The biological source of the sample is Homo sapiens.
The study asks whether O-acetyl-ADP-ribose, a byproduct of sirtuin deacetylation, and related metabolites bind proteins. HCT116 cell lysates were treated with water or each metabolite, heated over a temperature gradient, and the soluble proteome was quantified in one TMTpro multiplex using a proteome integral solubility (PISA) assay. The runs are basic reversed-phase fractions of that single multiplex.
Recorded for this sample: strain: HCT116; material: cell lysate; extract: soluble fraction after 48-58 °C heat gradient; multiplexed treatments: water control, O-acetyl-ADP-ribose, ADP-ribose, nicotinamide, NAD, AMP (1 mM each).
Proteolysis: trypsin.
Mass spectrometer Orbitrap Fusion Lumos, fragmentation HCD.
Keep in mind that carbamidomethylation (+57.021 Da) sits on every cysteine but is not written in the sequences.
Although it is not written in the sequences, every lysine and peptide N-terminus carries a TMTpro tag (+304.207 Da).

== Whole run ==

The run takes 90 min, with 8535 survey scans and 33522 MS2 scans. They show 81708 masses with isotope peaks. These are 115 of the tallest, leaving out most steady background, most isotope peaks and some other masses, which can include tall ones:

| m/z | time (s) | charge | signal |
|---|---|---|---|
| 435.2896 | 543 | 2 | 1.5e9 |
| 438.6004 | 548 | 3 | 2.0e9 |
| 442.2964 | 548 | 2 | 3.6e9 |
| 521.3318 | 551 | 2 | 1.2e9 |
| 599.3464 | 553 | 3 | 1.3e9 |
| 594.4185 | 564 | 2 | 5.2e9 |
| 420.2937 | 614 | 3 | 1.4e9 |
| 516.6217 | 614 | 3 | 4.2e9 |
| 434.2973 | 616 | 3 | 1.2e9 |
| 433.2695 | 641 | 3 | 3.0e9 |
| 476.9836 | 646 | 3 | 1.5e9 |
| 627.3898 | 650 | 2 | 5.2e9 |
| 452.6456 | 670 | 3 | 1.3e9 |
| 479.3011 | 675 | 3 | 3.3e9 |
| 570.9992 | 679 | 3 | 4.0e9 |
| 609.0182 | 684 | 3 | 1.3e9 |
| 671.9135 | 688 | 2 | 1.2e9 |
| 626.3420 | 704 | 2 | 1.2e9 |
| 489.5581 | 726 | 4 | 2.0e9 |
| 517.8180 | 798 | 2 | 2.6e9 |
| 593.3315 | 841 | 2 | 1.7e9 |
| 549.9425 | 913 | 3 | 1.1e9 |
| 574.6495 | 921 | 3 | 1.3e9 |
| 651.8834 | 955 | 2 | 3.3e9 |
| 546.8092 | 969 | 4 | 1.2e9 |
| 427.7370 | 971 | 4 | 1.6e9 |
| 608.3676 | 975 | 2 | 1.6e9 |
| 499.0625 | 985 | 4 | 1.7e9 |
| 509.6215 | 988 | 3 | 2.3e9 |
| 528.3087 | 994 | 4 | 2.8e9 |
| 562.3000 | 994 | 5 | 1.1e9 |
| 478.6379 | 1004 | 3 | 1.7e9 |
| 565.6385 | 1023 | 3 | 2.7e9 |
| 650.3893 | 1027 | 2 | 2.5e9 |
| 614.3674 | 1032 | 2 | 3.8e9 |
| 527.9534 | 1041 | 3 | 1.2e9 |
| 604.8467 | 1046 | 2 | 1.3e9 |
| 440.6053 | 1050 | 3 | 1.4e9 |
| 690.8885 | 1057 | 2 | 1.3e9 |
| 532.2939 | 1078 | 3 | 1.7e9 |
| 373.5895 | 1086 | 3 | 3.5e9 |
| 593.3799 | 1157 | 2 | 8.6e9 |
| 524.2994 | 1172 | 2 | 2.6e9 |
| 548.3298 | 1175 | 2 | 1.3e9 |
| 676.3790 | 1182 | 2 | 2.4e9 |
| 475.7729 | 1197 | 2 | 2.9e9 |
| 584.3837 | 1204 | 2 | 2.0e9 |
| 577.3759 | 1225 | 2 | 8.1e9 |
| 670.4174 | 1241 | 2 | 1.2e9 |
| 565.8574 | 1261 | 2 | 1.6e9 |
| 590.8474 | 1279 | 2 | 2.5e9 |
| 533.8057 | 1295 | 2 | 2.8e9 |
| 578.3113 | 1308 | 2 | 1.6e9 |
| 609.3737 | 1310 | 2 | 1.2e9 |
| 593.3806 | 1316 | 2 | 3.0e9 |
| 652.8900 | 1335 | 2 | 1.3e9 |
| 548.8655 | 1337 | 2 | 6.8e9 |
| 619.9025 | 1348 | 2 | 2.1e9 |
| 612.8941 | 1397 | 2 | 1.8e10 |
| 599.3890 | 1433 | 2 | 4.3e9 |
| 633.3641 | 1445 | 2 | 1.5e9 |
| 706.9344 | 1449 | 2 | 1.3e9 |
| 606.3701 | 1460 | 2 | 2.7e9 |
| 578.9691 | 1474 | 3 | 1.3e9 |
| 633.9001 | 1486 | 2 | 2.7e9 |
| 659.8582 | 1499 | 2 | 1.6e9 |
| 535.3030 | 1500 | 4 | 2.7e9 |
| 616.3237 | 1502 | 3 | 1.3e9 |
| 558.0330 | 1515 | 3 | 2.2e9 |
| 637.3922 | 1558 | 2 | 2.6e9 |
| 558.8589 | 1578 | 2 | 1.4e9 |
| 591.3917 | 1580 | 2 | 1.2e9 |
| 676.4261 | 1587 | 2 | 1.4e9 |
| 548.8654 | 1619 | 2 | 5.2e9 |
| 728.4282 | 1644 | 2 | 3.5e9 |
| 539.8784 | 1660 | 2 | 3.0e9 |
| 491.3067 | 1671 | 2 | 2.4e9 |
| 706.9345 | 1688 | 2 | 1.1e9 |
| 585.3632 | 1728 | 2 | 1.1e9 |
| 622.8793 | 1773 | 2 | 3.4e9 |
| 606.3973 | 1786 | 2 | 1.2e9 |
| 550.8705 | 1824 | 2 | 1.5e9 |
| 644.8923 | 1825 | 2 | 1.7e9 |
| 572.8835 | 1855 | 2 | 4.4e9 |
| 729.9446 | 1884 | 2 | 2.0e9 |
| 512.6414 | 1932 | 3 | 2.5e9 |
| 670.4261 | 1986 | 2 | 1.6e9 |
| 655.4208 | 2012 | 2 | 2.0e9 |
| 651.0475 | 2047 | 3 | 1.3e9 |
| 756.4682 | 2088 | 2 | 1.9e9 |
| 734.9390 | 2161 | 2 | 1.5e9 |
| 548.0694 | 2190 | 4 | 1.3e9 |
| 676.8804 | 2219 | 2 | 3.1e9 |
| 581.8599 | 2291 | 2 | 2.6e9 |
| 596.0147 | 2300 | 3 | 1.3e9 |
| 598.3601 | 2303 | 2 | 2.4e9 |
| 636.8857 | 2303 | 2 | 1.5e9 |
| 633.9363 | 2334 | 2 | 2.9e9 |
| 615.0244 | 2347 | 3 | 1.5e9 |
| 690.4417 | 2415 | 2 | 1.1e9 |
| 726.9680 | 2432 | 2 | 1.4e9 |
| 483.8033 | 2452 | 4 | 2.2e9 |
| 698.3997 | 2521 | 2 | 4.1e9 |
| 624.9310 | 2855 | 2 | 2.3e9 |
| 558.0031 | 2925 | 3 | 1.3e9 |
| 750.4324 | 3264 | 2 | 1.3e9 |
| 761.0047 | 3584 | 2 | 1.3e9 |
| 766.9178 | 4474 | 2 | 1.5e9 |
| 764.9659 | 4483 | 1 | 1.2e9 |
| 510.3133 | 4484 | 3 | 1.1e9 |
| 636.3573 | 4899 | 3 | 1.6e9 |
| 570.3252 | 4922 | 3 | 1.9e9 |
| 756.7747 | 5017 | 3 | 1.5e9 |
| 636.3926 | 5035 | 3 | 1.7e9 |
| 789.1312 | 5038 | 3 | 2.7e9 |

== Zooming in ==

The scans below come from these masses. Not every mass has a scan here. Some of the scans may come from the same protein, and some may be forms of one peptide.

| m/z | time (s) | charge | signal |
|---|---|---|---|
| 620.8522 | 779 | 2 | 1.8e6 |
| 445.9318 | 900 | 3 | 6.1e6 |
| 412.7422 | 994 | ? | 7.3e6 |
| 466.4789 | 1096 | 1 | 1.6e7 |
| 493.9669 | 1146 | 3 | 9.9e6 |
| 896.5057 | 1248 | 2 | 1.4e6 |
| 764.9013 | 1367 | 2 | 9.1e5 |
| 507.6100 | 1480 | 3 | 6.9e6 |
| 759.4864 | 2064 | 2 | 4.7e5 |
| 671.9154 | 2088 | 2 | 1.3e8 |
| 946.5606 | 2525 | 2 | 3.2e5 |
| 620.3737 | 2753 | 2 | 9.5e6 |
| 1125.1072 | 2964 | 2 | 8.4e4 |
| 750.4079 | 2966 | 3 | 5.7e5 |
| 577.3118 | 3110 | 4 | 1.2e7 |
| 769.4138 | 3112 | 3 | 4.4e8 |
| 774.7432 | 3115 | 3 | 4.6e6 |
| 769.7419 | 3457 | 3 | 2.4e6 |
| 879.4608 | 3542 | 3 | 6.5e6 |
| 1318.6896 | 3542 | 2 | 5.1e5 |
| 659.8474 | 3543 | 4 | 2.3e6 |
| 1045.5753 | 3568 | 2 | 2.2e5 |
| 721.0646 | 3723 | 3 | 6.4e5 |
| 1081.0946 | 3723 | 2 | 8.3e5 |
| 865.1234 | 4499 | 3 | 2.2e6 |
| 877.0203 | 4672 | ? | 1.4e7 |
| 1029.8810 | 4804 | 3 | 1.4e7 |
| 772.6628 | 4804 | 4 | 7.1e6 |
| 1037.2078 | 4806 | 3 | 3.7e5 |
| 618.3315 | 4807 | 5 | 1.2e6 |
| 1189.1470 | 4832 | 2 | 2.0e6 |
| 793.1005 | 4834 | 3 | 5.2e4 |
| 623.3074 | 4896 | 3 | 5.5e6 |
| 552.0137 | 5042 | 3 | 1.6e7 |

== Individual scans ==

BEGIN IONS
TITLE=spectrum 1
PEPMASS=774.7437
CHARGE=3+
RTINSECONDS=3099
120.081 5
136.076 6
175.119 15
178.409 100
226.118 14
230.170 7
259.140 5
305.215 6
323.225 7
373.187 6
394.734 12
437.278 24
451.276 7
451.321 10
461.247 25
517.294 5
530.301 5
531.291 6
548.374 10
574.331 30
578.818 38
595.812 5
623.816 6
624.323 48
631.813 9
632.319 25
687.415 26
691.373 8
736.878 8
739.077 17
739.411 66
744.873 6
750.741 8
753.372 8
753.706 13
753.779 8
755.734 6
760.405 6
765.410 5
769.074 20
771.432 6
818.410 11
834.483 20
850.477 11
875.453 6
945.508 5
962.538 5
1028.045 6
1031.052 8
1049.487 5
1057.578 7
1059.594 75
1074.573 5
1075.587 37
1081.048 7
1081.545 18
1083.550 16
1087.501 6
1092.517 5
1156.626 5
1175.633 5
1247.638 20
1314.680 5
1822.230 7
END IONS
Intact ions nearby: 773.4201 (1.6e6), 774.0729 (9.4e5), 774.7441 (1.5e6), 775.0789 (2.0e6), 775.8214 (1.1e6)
Possible sequences:
  RPTEICADP(ox)QFIIGGATR [more likely than not]
Protein: Calpain-2 catalytic subunit (CAPN2, P17655), if the peptide is right
Marked peaks:
175.119 y1
461.247 y5
574.331 y6
687.415 y7
834.483 y8
962.538 y9
1075.587 y10
595.812 y11^2+
394.734 b4^2+
451.276 b5^2+
531.291 b6^2+
1247.638 b8
624.323 b8^2+
744.873 b10^2+
818.410 b11^2+
259.140 y2-NH3
945.508 y9-NH3
1057.578 y10-H2O
771.432 b4-NH3
769.074 precursor-NH3^3+
120.081 imm F
305.215 cleaved tag

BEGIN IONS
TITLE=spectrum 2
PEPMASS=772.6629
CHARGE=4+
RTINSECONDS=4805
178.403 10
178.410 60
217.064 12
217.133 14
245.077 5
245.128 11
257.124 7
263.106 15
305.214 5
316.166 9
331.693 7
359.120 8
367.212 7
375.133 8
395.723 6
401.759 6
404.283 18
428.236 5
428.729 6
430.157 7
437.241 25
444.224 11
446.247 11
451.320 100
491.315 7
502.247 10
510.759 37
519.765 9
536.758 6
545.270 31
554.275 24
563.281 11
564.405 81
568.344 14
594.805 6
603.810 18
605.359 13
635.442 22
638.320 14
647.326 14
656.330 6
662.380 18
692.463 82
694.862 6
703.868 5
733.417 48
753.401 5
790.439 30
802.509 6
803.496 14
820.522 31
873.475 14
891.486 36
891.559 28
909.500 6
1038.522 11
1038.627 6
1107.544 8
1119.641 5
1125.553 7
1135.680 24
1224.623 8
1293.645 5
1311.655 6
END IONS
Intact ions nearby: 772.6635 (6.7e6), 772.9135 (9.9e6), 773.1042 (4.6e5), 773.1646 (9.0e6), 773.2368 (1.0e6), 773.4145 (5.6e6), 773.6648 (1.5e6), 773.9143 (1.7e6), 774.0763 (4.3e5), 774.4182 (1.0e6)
Possible sequences:
  VSNGAGTM(ox)SVSLVADENPFAQGALK [almost certain]
Protein: Gelsolin (GSN, P06396)
Marked peaks:
451.320 y1
564.405 y2
635.442 y3
692.463 y4
820.522 y5
891.559 y6
1038.627 y7
1135.680 y8
568.344 y8^2+
404.283 b1
491.315 b2
605.359 b3
662.380 b4
733.417 b5
790.439 b6
891.486 b7
1038.522 b8
1125.553 b9
1224.623 b10
1311.655 b11
803.496 y5-NH3
873.475 b7-H2O
1107.544 b9-H2O
1293.645 b11-H2O
217.133 int PF-CO
245.077 int DE
245.128 int PF
257.124 int AQG
316.166 int PFA
359.120 int DEN
430.157 int ADEN
444.224 int PFAQ
305.214 cleaved tag

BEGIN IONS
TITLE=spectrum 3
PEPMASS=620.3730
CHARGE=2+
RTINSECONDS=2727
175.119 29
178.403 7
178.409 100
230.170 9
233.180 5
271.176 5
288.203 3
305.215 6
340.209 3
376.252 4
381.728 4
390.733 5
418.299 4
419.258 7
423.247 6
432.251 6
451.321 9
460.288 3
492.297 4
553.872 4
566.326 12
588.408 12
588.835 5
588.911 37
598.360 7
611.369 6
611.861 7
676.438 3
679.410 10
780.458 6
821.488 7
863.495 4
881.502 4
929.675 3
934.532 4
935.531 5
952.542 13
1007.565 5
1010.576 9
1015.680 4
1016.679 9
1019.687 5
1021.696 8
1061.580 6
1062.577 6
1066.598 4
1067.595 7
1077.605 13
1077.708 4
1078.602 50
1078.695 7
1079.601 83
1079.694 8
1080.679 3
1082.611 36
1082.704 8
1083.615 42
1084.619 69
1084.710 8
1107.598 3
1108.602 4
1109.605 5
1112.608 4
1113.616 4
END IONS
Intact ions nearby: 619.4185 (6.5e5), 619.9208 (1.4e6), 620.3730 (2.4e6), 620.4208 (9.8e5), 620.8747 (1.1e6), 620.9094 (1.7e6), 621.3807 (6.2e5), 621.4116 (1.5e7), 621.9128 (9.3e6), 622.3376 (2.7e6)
Possible sequences:
  NFLTTAIR [almost certain]
Protein: Sterol-4-alpha-carboxylate 3-dehydrogenase, decarboxylating (NSDHL, Q15738)
Marked peaks:
175.119 y1
288.203 y2
460.288 y4
821.488 y7
419.258 b1
566.326 b2
679.410 b3
780.458 b4
881.502 b5
952.542 b6
271.176 y2-NH3
863.495 b5-H2O
934.532 b6-H2O
611.369 precursor-H2O^2+
611.861 precursor-NH3^2+
305.215 cleaved tag

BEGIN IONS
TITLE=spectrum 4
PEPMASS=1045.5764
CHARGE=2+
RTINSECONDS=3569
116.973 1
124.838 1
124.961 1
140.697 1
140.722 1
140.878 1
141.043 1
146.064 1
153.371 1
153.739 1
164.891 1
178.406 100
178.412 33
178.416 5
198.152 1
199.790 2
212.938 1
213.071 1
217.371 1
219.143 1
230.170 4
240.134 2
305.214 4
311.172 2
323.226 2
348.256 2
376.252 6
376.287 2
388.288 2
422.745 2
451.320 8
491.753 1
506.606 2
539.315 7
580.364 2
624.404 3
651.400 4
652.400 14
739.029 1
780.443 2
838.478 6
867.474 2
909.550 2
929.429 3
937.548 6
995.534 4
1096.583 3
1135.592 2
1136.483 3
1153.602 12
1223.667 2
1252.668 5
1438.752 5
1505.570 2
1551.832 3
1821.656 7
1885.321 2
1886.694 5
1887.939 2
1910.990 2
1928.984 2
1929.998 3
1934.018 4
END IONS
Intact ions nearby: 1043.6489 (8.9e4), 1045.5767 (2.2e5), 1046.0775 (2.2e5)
Possible sequences:
  AYLWVGTGASEAEK [almost certain]
Protein: Gelsolin (GSN, P06396)
Marked peaks:
451.320 y1
580.364 y2
651.400 y3
780.443 y4
867.474 y5
995.534 y7
1096.583 y8
1153.602 y9
1252.668 y10
1438.752 y11
1551.832 y12
376.252 b1
539.315 b2
652.400 b3
838.478 b4
937.548 b5
1223.667 b9
1135.592 y9-H2O
348.256 a1
624.404 a3
909.550 a5
305.214 cleaved tag

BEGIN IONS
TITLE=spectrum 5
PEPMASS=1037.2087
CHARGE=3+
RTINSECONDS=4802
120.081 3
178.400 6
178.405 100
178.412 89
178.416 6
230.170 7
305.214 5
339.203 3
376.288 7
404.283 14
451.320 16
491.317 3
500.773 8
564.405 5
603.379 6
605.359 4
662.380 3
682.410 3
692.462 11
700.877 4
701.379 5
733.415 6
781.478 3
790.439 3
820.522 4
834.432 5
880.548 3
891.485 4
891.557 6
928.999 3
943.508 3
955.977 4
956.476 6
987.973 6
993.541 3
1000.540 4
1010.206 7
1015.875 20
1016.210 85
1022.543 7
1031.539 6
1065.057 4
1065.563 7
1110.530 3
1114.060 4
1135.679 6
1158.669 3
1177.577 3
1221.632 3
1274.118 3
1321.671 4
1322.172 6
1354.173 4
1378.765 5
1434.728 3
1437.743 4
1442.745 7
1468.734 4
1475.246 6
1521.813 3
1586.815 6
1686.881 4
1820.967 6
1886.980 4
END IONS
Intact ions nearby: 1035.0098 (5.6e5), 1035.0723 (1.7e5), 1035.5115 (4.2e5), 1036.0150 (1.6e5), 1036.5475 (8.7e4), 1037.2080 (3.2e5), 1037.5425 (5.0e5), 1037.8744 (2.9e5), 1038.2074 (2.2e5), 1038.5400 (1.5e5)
Relative to scan 2, the neutral mass is about 21.98 Da heavier. Recurring here: scan 2's b6, b7, y1, y2, y4, y5, y6 and y8.
Possible sequences:
  VSNGAGTM(ox)SVSLVADENPFAQGALK with a sodium ion in place of a proton (+21.982 Da) (unlocalised) [highly likely]
Protein: Gelsolin (GSN, P06396)
Marked peaks:
451.320 y1
564.405 y2
692.462 y4
820.522 y5
891.557 y6
1135.679 y8
1378.765 y10
1586.815 y12
943.508 y15^2+
404.283 b1
491.317 b2
605.359 b3
662.380 b4
733.415 b5
790.439 b6
891.485 b7
834.432 y13-H2O^2+
376.288 a1
1015.875 precursor-CH4SO^3+
1031.539 precursor-NH3^3+
120.081 imm F
305.214 cleaved tag

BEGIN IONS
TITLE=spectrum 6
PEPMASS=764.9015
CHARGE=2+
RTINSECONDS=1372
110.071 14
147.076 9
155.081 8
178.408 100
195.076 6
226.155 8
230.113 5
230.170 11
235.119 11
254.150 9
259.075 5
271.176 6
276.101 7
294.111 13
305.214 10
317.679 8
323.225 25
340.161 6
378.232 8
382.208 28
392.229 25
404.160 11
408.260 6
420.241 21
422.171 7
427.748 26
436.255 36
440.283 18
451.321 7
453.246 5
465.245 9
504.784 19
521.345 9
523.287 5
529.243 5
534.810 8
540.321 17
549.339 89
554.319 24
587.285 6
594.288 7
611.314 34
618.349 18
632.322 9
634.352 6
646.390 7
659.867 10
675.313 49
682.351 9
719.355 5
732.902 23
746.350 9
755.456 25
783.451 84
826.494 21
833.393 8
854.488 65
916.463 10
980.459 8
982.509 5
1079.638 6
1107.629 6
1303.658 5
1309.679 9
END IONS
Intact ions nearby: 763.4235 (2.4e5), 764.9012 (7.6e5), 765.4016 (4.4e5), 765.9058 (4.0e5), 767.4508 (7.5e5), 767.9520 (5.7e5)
Possible sequences:
  MLPHAPGVQM(ox)Q [almost certain]
Protein: Histone deacetylase 1 (HDAC1, Q13547) (or a close relative)
Marked peaks:
147.076 y1
294.111 y2
422.171 y3
675.313 y6
746.350 y7
980.459 y9
436.255 b1
549.339 b2
646.390 b3
783.451 b4
854.488 b5
427.748 b5^2+
504.784 b7^2+
1107.629 b8
554.319 b8^2+
618.349 b9^2+
230.113 y2-CH4SO
276.101 y2-H2O
404.160 y3-H2O
611.314 y6-CH4SO
682.351 y7-CH4SO
916.463 y9-CH4SO
408.260 a1
521.345 a2
755.456 a4
826.494 a5
1079.638 a8
732.902 precursor-CH4SO^2+
155.081 int PG
235.119 int PH
254.150 int PGV
382.208 int PGVQ
529.243 int PGVQM(ox)
110.071 imm H
305.214 cleaved tag

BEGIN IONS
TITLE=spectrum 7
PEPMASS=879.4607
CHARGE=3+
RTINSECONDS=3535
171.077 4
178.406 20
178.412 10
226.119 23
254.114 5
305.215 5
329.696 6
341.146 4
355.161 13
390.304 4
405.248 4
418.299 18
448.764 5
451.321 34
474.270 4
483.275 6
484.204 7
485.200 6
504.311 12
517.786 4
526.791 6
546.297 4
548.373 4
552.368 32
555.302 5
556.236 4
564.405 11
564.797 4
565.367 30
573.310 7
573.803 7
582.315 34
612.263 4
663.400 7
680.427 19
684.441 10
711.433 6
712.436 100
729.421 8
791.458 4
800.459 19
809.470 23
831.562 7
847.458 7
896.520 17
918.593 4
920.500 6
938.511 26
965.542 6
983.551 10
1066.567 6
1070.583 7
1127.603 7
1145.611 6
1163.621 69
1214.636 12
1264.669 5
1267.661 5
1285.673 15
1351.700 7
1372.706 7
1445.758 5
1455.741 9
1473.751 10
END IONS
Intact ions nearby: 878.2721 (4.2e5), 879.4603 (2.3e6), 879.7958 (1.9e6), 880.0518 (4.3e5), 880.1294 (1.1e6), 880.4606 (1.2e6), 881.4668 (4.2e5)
Possible sequences:
  LFFPSSSGSASTPQEEQTK [almost certain]
Protein: Ubiquitin carboxyl-terminal hydrolase 19 (USP19, O94966)
Marked peaks:
451.321 y1
552.368 y2
680.427 y3
809.470 y4
938.511 y5
1066.567 y6
1163.621 y7
582.315 y7^2+
1264.669 y8
1351.700 y9
418.299 b1
565.367 b2
712.436 b3
896.520 b5
983.551 b6
1070.583 b7
1127.603 b8
1214.636 b9
1285.673 b10
1372.706 b11
1473.751 b12
663.400 y3-NH3
791.458 y4-H2O
920.500 y5-H2O
1145.611 y7-H2O
573.310 y7-H2O^2+
573.803 y7-NH3^2+
965.542 b6-H2O
1267.661 b10-H2O
1455.741 b12-H2O
390.304 a1
684.441 a3
1445.758 a12
226.119 int PQ
355.161 int PQE
484.204 int PQEE
612.263 int PQEEQ
305.215 cleaved tag

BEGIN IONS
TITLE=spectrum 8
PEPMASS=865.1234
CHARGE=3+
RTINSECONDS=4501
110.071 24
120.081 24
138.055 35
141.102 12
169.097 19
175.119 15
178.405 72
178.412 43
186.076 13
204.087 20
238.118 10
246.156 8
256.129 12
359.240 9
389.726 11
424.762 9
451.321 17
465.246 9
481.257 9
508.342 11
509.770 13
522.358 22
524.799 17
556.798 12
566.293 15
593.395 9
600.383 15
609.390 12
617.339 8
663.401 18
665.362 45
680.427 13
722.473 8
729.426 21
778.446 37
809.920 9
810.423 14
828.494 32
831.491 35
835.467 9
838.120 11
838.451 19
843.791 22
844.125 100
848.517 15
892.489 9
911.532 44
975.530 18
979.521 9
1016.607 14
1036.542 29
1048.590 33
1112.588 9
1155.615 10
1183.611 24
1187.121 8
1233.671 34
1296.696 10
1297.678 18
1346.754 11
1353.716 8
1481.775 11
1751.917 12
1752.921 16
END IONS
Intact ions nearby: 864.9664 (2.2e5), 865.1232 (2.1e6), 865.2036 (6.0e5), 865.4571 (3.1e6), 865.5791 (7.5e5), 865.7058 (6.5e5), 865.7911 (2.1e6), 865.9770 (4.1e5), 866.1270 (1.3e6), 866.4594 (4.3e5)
Possible sequences:
  CTVIGGSGFLGQHM(ox)VEQLLAR [almost certain]
Protein: Sterol-4-alpha-carboxylate 3-dehydrogenase, decarboxylating (NSDHL, Q15738)
Marked peaks:
175.119 y1
246.156 y2
359.240 y3
600.383 y5
729.426 y6
828.494 y7
975.530 y8
1112.588 y9
556.798 y9^2+
1297.678 y11
465.246 b1
566.293 b2
665.362 b3
778.446 b4
835.467 b5
892.489 b6
979.521 b7
1036.542 b8
1183.611 b9
1296.696 b10
1353.716 b11
1481.775 b12
809.920 b13^2+
911.532 y8-CH4SO
1048.590 y9-CH4SO
524.799 y9-CH4SO^2+
1233.671 y11-CH4SO
1346.754 y12-CH4SO
1751.917 y17-CH4SO
1155.615 a9
843.791 precursor-CH4SO^3+
110.071 imm H
120.081 imm F
810.423 b13^2+ 13C
1752.921 y17-CH4SO 13C

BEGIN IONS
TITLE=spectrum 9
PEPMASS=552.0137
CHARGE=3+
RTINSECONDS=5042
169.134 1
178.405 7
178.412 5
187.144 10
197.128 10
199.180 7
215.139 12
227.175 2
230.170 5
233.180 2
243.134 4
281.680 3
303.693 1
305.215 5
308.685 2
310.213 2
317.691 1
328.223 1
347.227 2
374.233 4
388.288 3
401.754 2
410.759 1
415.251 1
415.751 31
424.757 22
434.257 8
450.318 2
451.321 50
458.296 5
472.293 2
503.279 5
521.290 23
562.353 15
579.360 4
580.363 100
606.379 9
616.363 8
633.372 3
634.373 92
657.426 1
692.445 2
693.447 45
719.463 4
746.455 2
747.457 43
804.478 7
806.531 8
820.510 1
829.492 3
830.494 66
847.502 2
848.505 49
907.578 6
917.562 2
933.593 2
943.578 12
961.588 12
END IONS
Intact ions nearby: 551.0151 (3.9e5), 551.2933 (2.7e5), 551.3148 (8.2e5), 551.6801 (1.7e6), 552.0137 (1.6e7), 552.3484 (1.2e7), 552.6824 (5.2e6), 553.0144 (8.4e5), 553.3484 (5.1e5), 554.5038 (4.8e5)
Possible sequences:
  ESLITLIEK [almost certain]
Protein: Carboxypeptidase D (CPD, O75976)
Marked peaks:
451.321 y1
580.363 y2
693.447 y3
347.227 y3^2+
806.531 y4
907.578 y5
434.257 b1
521.290 b2
634.373 b3
747.457 b4
848.505 b5
961.588 b6
562.353 y2-H2O
281.680 y2-H2O^2+
503.279 b2-H2O
616.363 b3-H2O
830.494 b5-H2O
943.578 b6-H2O
606.379 a3
719.463 a4
820.510 a5
933.593 a6
187.144 int IT-CO
197.128 int IT-H2O
199.180 int LI-CO
215.139 int IT
227.175 int LI
243.134 int IE
310.213 int LIT-H2O
328.223 int LIT
305.215 cleaved tag

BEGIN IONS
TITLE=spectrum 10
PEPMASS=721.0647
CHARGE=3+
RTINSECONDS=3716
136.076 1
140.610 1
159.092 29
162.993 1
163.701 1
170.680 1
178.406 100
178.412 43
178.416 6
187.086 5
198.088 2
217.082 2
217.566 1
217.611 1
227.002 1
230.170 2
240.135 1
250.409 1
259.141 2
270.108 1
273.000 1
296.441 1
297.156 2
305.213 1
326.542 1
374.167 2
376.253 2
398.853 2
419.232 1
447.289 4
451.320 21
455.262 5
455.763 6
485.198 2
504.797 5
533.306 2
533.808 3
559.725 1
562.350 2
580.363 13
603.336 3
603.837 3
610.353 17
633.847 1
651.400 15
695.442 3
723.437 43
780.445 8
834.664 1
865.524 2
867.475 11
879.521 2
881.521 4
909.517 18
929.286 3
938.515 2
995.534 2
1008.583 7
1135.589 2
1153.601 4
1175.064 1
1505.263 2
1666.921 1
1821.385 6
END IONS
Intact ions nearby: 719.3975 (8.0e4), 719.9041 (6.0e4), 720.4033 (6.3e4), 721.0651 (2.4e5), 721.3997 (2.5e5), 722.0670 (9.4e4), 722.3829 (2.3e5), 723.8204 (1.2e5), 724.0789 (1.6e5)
Compared with scan 4, this peptide measures about 71.03 Da heavier. Recurring here: scan 4's b1, y1, y2, y3, y4, y5, y7 and y9. Moved by the same mass: scan 4's b2 to 610.353 (b3 here), b3 to 723.437 (b4 here), b4 to 909.517 (b5 here), b5 to 1008.583 (b6 here).
Possible sequences:
  AAYLWVGTGASEAEK [almost certain]
Protein: Gelsolin (GSN, P06396)
Marked peaks:
451.320 y1
580.363 y2
651.400 y3
780.445 y4
867.475 y5
938.515 y6
995.534 y7
1153.601 y9
376.253 b1
447.289 b2
610.353 b3
723.437 b4
909.517 b5
1008.583 b6
562.350 y2-H2O
1135.589 y9-H2O
695.442 a4
881.521 a5
217.082 int SE
136.076 imm Y
159.092 imm W
305.213 cleaved tag

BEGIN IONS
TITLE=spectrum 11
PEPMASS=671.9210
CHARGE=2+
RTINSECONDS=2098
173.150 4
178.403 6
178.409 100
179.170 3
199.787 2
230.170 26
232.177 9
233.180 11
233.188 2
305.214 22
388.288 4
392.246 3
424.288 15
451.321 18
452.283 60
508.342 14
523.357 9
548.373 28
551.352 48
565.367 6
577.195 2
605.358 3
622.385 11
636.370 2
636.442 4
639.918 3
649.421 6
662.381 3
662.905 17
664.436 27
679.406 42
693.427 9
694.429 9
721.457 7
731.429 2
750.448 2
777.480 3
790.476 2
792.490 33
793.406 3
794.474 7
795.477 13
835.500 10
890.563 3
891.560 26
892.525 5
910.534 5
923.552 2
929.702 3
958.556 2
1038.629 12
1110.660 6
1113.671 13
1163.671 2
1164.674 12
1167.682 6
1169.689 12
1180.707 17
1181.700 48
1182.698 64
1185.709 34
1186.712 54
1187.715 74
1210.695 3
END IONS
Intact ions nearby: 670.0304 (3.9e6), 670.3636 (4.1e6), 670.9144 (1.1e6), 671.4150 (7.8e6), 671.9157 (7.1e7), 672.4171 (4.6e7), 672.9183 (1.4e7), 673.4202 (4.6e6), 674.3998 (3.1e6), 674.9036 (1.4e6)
Possible sequences:
  FVIGNGK [almost certain]
Protein: Sterol-4-alpha-carboxylate 3-dehydrogenase, decarboxylating (NSDHL, Q15738)
Marked peaks:
451.321 y1
508.342 y2
622.385 y3
679.406 y4
792.490 y5
891.560 y6
452.283 b1
551.352 b2
664.436 b3
721.457 b4
835.500 b5
892.525 b6
605.358 y3-NH3
662.381 y4-NH3
424.288 a1
523.357 a2
636.442 a3
305.214 cleaved tag

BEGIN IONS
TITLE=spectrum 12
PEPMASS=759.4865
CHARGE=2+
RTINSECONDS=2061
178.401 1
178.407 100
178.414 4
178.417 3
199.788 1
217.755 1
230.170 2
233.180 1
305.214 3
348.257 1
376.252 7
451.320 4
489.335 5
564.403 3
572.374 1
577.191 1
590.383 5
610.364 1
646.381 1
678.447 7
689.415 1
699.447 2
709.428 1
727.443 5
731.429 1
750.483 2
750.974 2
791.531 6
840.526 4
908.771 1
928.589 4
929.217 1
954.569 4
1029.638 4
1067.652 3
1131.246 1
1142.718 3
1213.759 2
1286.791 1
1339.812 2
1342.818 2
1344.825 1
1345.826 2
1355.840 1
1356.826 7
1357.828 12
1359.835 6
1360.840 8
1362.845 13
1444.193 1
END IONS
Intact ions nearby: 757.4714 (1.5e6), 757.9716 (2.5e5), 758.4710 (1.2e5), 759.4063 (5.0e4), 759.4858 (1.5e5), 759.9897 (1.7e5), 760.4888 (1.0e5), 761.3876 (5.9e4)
Possible sequences:
  ALTHLNLK [almost certain]
Protein: Protein scribble homolog (SCRIB, Q14160)
Marked peaks:
451.320 y1
564.403 y2
678.447 y3
791.531 y4
928.589 y5
1029.638 y6
1142.718 y7
376.252 b1
489.335 b2
590.383 b3
727.443 b4
840.526 b5
954.569 b6
1067.652 b7
572.374 b3-H2O
709.428 b4-H2O
348.257 a1
699.447 a4
750.483 precursor-H2O^2+
750.974 precursor-NH3^2+
305.214 cleaved tag

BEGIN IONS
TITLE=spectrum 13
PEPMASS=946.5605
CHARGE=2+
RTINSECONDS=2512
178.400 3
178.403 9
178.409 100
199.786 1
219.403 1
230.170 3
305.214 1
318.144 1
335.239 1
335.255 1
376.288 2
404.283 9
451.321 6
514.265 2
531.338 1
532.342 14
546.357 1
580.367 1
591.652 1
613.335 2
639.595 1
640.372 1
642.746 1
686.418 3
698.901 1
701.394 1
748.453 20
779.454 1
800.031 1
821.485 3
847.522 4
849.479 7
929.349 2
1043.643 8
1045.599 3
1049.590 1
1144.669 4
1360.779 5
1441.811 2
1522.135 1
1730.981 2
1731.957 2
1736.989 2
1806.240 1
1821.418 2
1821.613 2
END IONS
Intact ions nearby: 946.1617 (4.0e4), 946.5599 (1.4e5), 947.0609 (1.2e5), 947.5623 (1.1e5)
Possible sequences:
  VQPGYPVVPAEK [almost certain]
Protein: A-kinase anchor protein 1, mitochondrial (AKAP1, Q92667)
Marked peaks:
451.321 y1
580.367 y2
748.453 y4
847.522 y5
1043.643 y7
1360.779 y10
404.283 b1
532.342 b2
686.418 b4
849.479 b5
1045.599 b7
1144.669 b8
1441.811 b11
376.288 a1
821.485 a5
318.144 int PGY
514.265 int PGYPV
613.335 int PGYPVV
305.214 cleaved tag

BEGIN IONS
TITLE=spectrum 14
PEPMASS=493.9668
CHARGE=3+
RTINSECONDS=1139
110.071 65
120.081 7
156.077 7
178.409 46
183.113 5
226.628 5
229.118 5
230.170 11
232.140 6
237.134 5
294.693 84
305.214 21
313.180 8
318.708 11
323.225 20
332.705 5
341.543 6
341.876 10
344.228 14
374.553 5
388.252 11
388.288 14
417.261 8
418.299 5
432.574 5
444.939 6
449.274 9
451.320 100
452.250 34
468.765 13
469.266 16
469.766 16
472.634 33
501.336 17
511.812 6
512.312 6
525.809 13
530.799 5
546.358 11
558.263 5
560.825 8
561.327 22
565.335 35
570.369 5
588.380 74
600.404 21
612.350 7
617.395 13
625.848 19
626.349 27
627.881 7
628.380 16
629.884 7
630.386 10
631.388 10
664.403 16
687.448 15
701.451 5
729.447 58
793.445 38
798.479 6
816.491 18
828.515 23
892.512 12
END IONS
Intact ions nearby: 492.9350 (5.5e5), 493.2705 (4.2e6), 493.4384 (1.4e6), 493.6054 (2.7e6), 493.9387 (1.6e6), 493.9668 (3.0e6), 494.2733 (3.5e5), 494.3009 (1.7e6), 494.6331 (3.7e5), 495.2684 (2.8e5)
Possible sequences:
  M(ox)LVEVHK [almost certain]
Protein: Carboxypeptidase D (CPD, O75976)
Marked peaks:
451.320 y1
588.380 y2
294.693 y2^2+
687.448 y3
344.228 y3^2+
816.491 y4
452.250 b1
565.335 b2
664.403 b3
793.445 b4
892.512 b5
570.369 y2-H2O
798.479 y4-H2O
449.274 y5-H2O^2+
501.336 b2-CH4SO
600.404 b3-CH4SO
729.447 b4-CH4SO
828.515 b5-CH4SO
472.634 precursor-CH4SO^3+
229.118 int VE
237.134 int VH
110.071 imm H
305.214 cleaved tag

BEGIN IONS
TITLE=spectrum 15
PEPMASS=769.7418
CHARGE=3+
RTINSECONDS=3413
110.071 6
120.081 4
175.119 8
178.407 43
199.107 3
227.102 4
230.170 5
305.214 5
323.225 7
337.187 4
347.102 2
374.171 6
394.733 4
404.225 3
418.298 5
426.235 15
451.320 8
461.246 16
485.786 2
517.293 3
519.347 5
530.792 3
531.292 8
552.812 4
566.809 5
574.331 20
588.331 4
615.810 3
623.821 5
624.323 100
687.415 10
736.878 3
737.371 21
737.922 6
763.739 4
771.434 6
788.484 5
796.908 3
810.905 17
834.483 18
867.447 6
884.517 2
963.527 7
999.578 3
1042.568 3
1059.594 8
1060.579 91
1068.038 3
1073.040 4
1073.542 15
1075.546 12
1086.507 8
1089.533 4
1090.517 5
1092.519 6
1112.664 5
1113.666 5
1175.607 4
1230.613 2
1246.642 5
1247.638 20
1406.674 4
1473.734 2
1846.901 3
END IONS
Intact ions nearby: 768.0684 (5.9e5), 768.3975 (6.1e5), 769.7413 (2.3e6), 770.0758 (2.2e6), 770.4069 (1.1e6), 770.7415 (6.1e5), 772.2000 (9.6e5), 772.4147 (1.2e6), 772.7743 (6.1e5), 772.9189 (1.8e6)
Possible sequences:
  RPTEICADPQ(deam)FIIGGATR [almost certain]
Protein: Calpain-2 catalytic subunit (CAPN2, P17655)
Marked peaks:
175.119 y1
404.225 y4
461.246 y5
574.331 y6
687.415 y7
834.483 y8
963.527 y9
1060.579 y10
530.792 y10^2+
1175.607 y11
1246.642 y12
623.821 y12^2+
1406.674 y13
1846.901 y17
394.733 b4^2+
531.292 b6^2+
566.809 b7^2+
1247.638 b8
624.323 b8^2+
1473.734 b10
737.371 b10^2+
810.905 b11^2+
867.447 b12^2+
1042.568 y10-H2O
771.434 b4-NH3
884.517 b5-NH3
1230.613 b8-NH3
615.810 b8-NH3^2+
763.739 precursor-H2O^3+
199.107 int PT
227.102 int PQ(deam)
347.102 int CAD
374.171 int PQ(deam)F
120.081 imm F
305.214 cleaved tag

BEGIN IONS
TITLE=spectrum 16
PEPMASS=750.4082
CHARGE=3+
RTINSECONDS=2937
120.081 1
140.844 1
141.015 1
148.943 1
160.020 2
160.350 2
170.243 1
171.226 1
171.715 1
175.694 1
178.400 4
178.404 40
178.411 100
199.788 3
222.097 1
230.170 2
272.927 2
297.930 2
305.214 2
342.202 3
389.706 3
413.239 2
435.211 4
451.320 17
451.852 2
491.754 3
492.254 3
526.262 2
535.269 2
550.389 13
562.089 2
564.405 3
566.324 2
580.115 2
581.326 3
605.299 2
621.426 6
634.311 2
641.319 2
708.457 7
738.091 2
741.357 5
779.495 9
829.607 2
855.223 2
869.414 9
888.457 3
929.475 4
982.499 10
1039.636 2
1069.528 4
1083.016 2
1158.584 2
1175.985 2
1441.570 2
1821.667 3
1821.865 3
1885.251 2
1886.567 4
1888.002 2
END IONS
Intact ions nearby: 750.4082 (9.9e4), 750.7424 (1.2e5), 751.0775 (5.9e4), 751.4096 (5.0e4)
Possible sequences:
  EFCQLSTGGSVASAVK [almost certain]
Protein: Histone deacetylase 1 (HDAC1, Q13547)
Marked peaks:
451.320 y1
550.389 y2
621.426 y3
708.457 y4
779.495 y5
581.326 b2
741.357 b3
869.414 b4
982.499 b5
1069.528 b6
120.081 imm F
305.214 cleaved tag

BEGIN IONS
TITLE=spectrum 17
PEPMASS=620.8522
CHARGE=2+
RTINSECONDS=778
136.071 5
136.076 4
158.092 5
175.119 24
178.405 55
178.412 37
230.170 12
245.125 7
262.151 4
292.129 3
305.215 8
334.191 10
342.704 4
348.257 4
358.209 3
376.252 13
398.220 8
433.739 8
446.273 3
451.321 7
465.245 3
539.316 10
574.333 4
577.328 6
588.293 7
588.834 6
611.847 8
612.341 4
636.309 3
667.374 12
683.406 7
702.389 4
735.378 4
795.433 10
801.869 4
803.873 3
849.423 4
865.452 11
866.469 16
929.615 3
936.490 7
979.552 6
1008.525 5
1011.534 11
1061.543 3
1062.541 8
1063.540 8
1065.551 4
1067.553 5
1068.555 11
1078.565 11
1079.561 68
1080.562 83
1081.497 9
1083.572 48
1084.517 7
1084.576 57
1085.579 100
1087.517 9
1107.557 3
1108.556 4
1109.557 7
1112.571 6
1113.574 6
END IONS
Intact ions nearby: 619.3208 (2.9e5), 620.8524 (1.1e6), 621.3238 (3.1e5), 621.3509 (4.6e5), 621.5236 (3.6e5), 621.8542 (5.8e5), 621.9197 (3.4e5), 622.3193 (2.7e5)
Possible sequences:
  AYQQALSR [almost certain]
Protein: Perilipin-2 (PLIN2, Q99541)
Marked peaks:
175.119 y1
262.151 y2
446.273 y4
574.333 y5
702.389 y6
865.452 y7
376.252 b1
539.316 b2
667.374 b3
795.433 b4
866.469 b5
979.552 b6
158.092 y1-NH3
245.125 y2-NH3
358.209 y3-NH3
348.257 a1
611.847 precursor-H2O^2+
612.341 precursor-NH3^2+
136.076 imm Y
305.215 cleaved tag

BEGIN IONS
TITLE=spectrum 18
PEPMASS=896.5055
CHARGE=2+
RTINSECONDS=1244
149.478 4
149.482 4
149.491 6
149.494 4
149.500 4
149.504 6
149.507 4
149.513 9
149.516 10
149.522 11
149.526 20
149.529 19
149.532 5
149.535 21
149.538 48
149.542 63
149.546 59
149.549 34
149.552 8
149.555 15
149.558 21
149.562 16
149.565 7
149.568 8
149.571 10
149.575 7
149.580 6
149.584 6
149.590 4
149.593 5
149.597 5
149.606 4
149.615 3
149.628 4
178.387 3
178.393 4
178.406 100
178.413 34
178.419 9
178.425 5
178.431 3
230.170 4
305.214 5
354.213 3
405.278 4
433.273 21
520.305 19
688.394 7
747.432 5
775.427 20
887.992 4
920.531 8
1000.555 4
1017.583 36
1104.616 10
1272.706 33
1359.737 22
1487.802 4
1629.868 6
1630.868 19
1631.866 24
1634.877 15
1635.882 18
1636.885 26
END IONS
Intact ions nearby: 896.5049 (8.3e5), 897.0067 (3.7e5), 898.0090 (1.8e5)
Possible sequences:
  QSPASPPPLGGGAPVR [highly likely]
Protein: Protein scribble homolog (SCRIB, Q14160)
Marked peaks:
920.531 y10
1017.583 y11
1104.616 y12
1272.706 y14
1359.737 y15
433.273 b1
520.305 b2
688.394 b4
775.427 b5
354.213 y3-NH3
1000.555 y11-NH3
405.278 a1
747.432 a5
887.992 precursor-NH3^2+
305.214 cleaved tag

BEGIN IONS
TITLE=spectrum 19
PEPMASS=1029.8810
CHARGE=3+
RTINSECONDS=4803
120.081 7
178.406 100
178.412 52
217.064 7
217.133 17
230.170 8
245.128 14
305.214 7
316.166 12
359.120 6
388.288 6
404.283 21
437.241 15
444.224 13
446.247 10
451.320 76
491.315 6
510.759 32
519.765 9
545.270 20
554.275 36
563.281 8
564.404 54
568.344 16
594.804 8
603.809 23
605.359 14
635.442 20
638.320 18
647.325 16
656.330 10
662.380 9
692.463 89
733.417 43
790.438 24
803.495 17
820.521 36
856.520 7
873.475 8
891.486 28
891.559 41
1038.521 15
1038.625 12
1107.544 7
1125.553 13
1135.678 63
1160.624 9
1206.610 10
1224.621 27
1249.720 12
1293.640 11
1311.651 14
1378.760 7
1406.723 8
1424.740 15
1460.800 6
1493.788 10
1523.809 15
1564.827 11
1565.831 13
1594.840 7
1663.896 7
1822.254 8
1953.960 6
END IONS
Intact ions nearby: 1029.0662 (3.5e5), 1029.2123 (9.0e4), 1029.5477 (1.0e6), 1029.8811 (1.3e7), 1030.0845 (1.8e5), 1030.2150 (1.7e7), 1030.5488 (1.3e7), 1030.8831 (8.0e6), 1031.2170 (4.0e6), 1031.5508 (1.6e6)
The same neutral mass as scan 2, at another charge and at about the same time. Shared peaks include that scan's y2, y3, y4, y5, y6, y7, y8 and y8^2+.
Possible sequences:
  VSNGAGTM(ox)SVSLVADENPFAQGALK [almost certain]
Protein: Gelsolin (GSN, P06396)
Marked peaks:
451.320 y1
564.404 y2
635.442 y3
692.463 y4
820.521 y5
891.559 y6
1038.625 y7
1135.678 y8
568.344 y8^2+
1249.720 y9
1378.760 y10
1493.788 y11
1564.827 y12
1663.896 y13
404.283 b1
491.315 b2
605.359 b3
662.380 b4
733.417 b5
790.438 b6
891.486 b7
1038.521 b8
1125.553 b9
1224.621 b10
1311.651 b11
1424.740 b12
1523.809 b13
1594.840 b14
803.495 y5-NH3
873.475 b7-H2O
1107.544 b9-H2O
1160.624 b10-CH4SO
1206.610 b10-H2O
1293.640 b11-H2O
1406.723 b12-H2O
217.133 int PF-CO
245.128 int PF
316.166 int PFA
359.120 int DEN
444.224 int PFAQ
120.081 imm F
305.214 cleaved tag
1565.831 y12 13C

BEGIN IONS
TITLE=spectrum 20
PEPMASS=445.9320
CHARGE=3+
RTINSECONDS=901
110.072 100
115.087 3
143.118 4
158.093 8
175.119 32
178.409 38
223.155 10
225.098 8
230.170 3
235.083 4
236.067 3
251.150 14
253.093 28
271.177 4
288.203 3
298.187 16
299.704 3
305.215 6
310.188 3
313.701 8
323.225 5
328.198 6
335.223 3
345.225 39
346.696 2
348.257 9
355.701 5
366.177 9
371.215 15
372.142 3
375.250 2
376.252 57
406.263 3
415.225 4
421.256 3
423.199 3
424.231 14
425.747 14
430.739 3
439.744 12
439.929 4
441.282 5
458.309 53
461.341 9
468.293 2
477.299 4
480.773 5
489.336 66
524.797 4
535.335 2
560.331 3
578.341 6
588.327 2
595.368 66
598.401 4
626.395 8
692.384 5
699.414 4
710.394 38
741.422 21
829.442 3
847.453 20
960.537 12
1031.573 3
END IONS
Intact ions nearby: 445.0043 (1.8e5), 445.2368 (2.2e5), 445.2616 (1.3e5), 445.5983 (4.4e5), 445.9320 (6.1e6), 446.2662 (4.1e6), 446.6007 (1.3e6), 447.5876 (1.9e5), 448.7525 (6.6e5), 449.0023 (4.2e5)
Possible sequences:
  ALHDHLGLR [almost certain]
Protein: Long-chain fatty acid transport protein 2 (SLC27A2, O14975)
Marked peaks:
175.119 y1
288.203 y2
345.225 y3
458.309 y4
595.368 y5
298.187 y5^2+
710.394 y6
355.701 y6^2+
847.453 y7
424.231 y7^2+
960.537 y8
480.773 y8^2+
376.252 b1
489.336 b2
626.395 b3
313.701 b3^2+
741.422 b4
371.215 b4^2+
439.744 b5^2+
524.797 b7^2+
158.093 y1-NH3
271.177 y2-NH3
328.198 y3-NH3
441.282 y4-NH3
578.341 y5-NH3
692.384 y6-H2O
346.696 y6-H2O^2+
829.442 y7-H2O
415.225 y7-H2O^2+
430.739 b5-H2O^2+
348.257 a1
461.341 a2
598.401 a3
439.929 precursor-H2O^3+
223.155 int LH-CO
225.098 int HD-CO
251.150 int LH
253.093 int HD
366.177 int LHD
421.256 int HLGL
423.199 int DHLG
110.072 imm H
305.215 cleaved tag

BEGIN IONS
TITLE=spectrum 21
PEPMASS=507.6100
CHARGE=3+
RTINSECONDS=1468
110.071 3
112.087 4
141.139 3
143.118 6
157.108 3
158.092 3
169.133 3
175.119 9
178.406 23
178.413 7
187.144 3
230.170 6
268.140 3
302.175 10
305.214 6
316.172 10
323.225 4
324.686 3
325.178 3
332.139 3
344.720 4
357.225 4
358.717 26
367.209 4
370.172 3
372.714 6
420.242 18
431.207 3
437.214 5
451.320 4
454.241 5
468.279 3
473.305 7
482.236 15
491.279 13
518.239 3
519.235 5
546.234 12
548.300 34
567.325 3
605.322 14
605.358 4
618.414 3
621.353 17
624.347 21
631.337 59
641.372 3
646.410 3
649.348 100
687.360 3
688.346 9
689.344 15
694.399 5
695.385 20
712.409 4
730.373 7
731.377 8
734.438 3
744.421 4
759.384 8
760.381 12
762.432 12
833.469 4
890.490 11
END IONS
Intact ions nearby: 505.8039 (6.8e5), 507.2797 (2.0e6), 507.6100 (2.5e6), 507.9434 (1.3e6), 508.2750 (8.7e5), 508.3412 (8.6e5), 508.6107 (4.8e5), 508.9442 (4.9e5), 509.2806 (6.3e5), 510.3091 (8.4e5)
Possible sequences:
  DDILEILDDR [more likely than not]
Protein: Epidermal growth factor receptor kinase substrate 8 (EPS8, Q12929), if the peptide is right
Marked peaks:
175.119 y1
631.337 y5
316.172 y5^2+
760.381 y6
420.242 b1
890.490 b5
157.108 y1-H2O
158.092 y1-NH3
112.087 imm R-NH3
305.214 cleaved tag

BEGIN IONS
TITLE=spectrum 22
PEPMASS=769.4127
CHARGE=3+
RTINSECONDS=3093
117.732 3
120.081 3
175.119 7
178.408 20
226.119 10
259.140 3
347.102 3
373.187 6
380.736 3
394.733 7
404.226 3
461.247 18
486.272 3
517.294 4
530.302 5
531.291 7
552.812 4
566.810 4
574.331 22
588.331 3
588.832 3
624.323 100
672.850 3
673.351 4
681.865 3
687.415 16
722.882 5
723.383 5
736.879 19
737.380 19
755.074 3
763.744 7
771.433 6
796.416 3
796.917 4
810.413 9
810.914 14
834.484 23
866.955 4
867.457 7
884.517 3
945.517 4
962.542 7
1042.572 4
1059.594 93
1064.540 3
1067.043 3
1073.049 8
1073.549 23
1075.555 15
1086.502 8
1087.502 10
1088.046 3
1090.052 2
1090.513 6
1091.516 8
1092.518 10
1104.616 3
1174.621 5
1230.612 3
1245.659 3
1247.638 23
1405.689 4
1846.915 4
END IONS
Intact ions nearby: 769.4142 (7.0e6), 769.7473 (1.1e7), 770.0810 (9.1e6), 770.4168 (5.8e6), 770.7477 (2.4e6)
Compared with scan 15, the neutral mass is about 0.99 Da lighter. Shared peaks include that scan's b8, b8^2+, y1, y4, y5, y6, y7 and y8. Shifted by that mass, divided by the ion's charge: scan 15's b10^2+ to 736.879, b11^2+ to 810.413, b12^2+ to 866.955, y9 to 962.542, y10 to 1059.594.
Possible sequences:
  RPTEICADPQFIIGGATR [almost certain]
Protein: Calpain-2 catalytic subunit (CAPN2, P17655)
Marked peaks:
175.119 y1
404.226 y4
461.247 y5
574.331 y6
687.415 y7
834.484 y8
962.542 y9
1059.594 y10
530.302 y10^2+
1174.621 y11
1245.659 y12
1405.689 y13
394.733 b4^2+
531.291 b6^2+
566.810 b7^2+
1247.638 b8
624.323 b8^2+
672.850 b9^2+
736.879 b10^2+
810.413 b11^2+
866.955 b12^2+
259.140 y2-NH3
945.517 y9-NH3
1042.572 y10-NH3
771.433 b4-NH3
884.517 b5-NH3
1230.612 b8-NH3
763.744 precursor-NH3^3+
226.119 int PQ
347.102 int CAD
373.187 int PQF
486.272 int PQFI
120.081 imm F
673.351 b9^2+ 13C
737.380 b10^2+ 13C
810.914 b11^2+ 13C
867.457 b12^2+ 13C

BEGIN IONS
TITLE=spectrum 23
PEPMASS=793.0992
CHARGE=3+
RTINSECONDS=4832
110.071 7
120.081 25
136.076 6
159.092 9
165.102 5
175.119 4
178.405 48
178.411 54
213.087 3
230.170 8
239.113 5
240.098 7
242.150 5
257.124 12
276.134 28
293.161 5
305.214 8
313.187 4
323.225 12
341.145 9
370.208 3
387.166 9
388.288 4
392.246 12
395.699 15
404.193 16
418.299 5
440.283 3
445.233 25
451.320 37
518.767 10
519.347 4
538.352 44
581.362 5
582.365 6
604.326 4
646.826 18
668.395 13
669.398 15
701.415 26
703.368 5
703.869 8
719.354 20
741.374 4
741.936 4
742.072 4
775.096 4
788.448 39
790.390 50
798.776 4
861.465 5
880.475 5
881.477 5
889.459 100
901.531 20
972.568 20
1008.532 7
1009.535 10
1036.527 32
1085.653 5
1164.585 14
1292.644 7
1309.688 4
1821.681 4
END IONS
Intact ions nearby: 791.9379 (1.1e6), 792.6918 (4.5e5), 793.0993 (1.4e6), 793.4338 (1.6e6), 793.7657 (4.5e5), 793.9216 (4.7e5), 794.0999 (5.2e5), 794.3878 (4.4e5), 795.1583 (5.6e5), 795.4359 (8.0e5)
Possible sequences:
  SPDDAVFQQIALSYSK [almost certain]
Protein: Carboxypeptidase D (CPD, O75976)
Marked peaks:
451.320 y1
538.352 y2
701.415 y3
788.448 y4
901.531 y5
972.568 y6
1085.653 y7
392.246 b1
604.326 b3
719.354 b4
790.390 b5
889.459 b6
1036.527 b7
1164.585 b8
1292.644 b9
861.465 a6
1008.532 a7
213.087 int PD
242.150 int QI
257.124 int QQ
276.134 int FQ
313.187 int QIA
370.208 int QQI
404.193 int FQQ
120.081 imm F
136.076 imm Y
305.214 cleaved tag

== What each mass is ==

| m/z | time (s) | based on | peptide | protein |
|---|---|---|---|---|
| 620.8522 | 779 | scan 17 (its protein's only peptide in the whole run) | AYQQALSR | PLIN2 (rests on one peptide) |
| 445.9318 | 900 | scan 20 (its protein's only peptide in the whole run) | ALHDHLGLR | SLC27A2 (rests on one peptide) |
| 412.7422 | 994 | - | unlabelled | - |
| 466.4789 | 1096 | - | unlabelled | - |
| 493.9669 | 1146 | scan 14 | M(ox)LVEVHK | CPD |
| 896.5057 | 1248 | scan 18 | QSPASPPPLGGGAPVR | SCRIB |
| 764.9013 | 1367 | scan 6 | MLPHAPGVQM(ox)Q | HDAC1 (or a close relative) |
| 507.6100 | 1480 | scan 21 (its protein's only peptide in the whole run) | DDILEILDDR (uncertain) | EPS8, if the peptide is right (rests on one peptide) |
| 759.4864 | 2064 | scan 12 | ALTHLNLK | SCRIB |
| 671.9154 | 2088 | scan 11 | FVIGNGK | NSDHL |
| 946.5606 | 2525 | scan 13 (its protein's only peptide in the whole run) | VQPGYPVVPAEK | AKAP1 (rests on one peptide) |
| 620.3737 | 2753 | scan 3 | NFLTTAIR | NSDHL |
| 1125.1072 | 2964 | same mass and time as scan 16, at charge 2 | EFCQLSTGGSVASAVK | HDAC1 |
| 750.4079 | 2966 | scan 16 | EFCQLSTGGSVASAVK | HDAC1 |
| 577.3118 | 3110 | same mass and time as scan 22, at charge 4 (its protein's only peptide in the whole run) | RPTEICADPQFIIGGATR | CAPN2 (rests on one peptide) |
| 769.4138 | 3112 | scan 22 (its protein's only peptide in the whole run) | RPTEICADPQFIIGGATR | CAPN2 (rests on one peptide) |
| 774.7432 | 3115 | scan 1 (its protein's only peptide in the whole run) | RPTEICADP(ox)QFIIGGATR (uncertain) | CAPN2, if the peptide is right (rests on one peptide) |
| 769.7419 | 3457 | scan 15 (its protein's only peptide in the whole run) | RPTEICADPQ(deam)FIIGGATR | CAPN2 (rests on one peptide) |
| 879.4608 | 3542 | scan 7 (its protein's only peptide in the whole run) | LFFPSSSGSASTPQEEQTK | USP19 (rests on one peptide) |
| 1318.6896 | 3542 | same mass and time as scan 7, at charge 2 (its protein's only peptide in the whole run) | LFFPSSSGSASTPQEEQTK | USP19 (rests on one peptide) |
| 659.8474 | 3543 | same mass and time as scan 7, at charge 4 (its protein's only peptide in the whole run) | LFFPSSSGSASTPQEEQTK | USP19 (rests on one peptide) |
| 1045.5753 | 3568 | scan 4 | AYLWVGTGASEAEK | GSN |
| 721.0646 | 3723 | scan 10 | AAYLWVGTGASEAEK | GSN |
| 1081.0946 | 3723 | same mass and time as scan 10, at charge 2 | AAYLWVGTGASEAEK | GSN |
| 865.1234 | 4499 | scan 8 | CTVIGGSGFLGQHM(ox)VEQLLAR | NSDHL |
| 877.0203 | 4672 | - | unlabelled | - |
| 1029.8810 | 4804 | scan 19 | VSNGAGTM(ox)SVSLVADENPFAQGALK | GSN |
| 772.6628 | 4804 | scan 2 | VSNGAGTM(ox)SVSLVADENPFAQGALK | GSN |
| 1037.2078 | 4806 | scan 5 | VSNGAGTM(ox)SVSLVADENPFAQGALK and a sodium ion in place of a proton (+21.982 Da), position not fixed by the fragments | GSN |
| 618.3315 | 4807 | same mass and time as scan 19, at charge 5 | VSNGAGTM(ox)SVSLVADENPFAQGALK | GSN |
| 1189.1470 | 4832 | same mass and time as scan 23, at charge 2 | SPDDAVFQQIALSYSK | CPD |
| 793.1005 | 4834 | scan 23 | SPDDAVFQQIALSYSK | CPD |
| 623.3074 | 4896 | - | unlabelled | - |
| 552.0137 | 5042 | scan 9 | ESLITLIEK | CPD |

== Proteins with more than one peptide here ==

- Scans 2, 4, 5, 10 and 19: 3 peptides of Gelsolin (GSN, P06396). These scans cover residues 303-327 and 601-615 of its 782 residues.
- Scans 3, 8 and 11: 3 peptides of Sterol-4-alpha-carboxylate 3-dehydrogenase, decarboxylating (NSDHL, Q15738). These scans cover residues 40-60, 192-199 and 226-232 of its 373 residues.
- Scans 6 and 16: 2 peptides of Histone deacetylase 1 (HDAC1, Q13547). These scans cover residues 108-123 and 372-382 of its 482 residues. 1 of the peptides could also come from a close relative.
- Scans 9, 14 and 23: 3 peptides of Carboxypeptidase D (CPD, O75976). These scans cover residues 371-379, 694-709 and 1207-1213 of its 1380 residues.
- Scans 12 and 18: 2 peptides of Protein scribble homolog (SCRIB, Q14160). These scans cover residues 376-383 and 1444-1459 of its 1655 residues.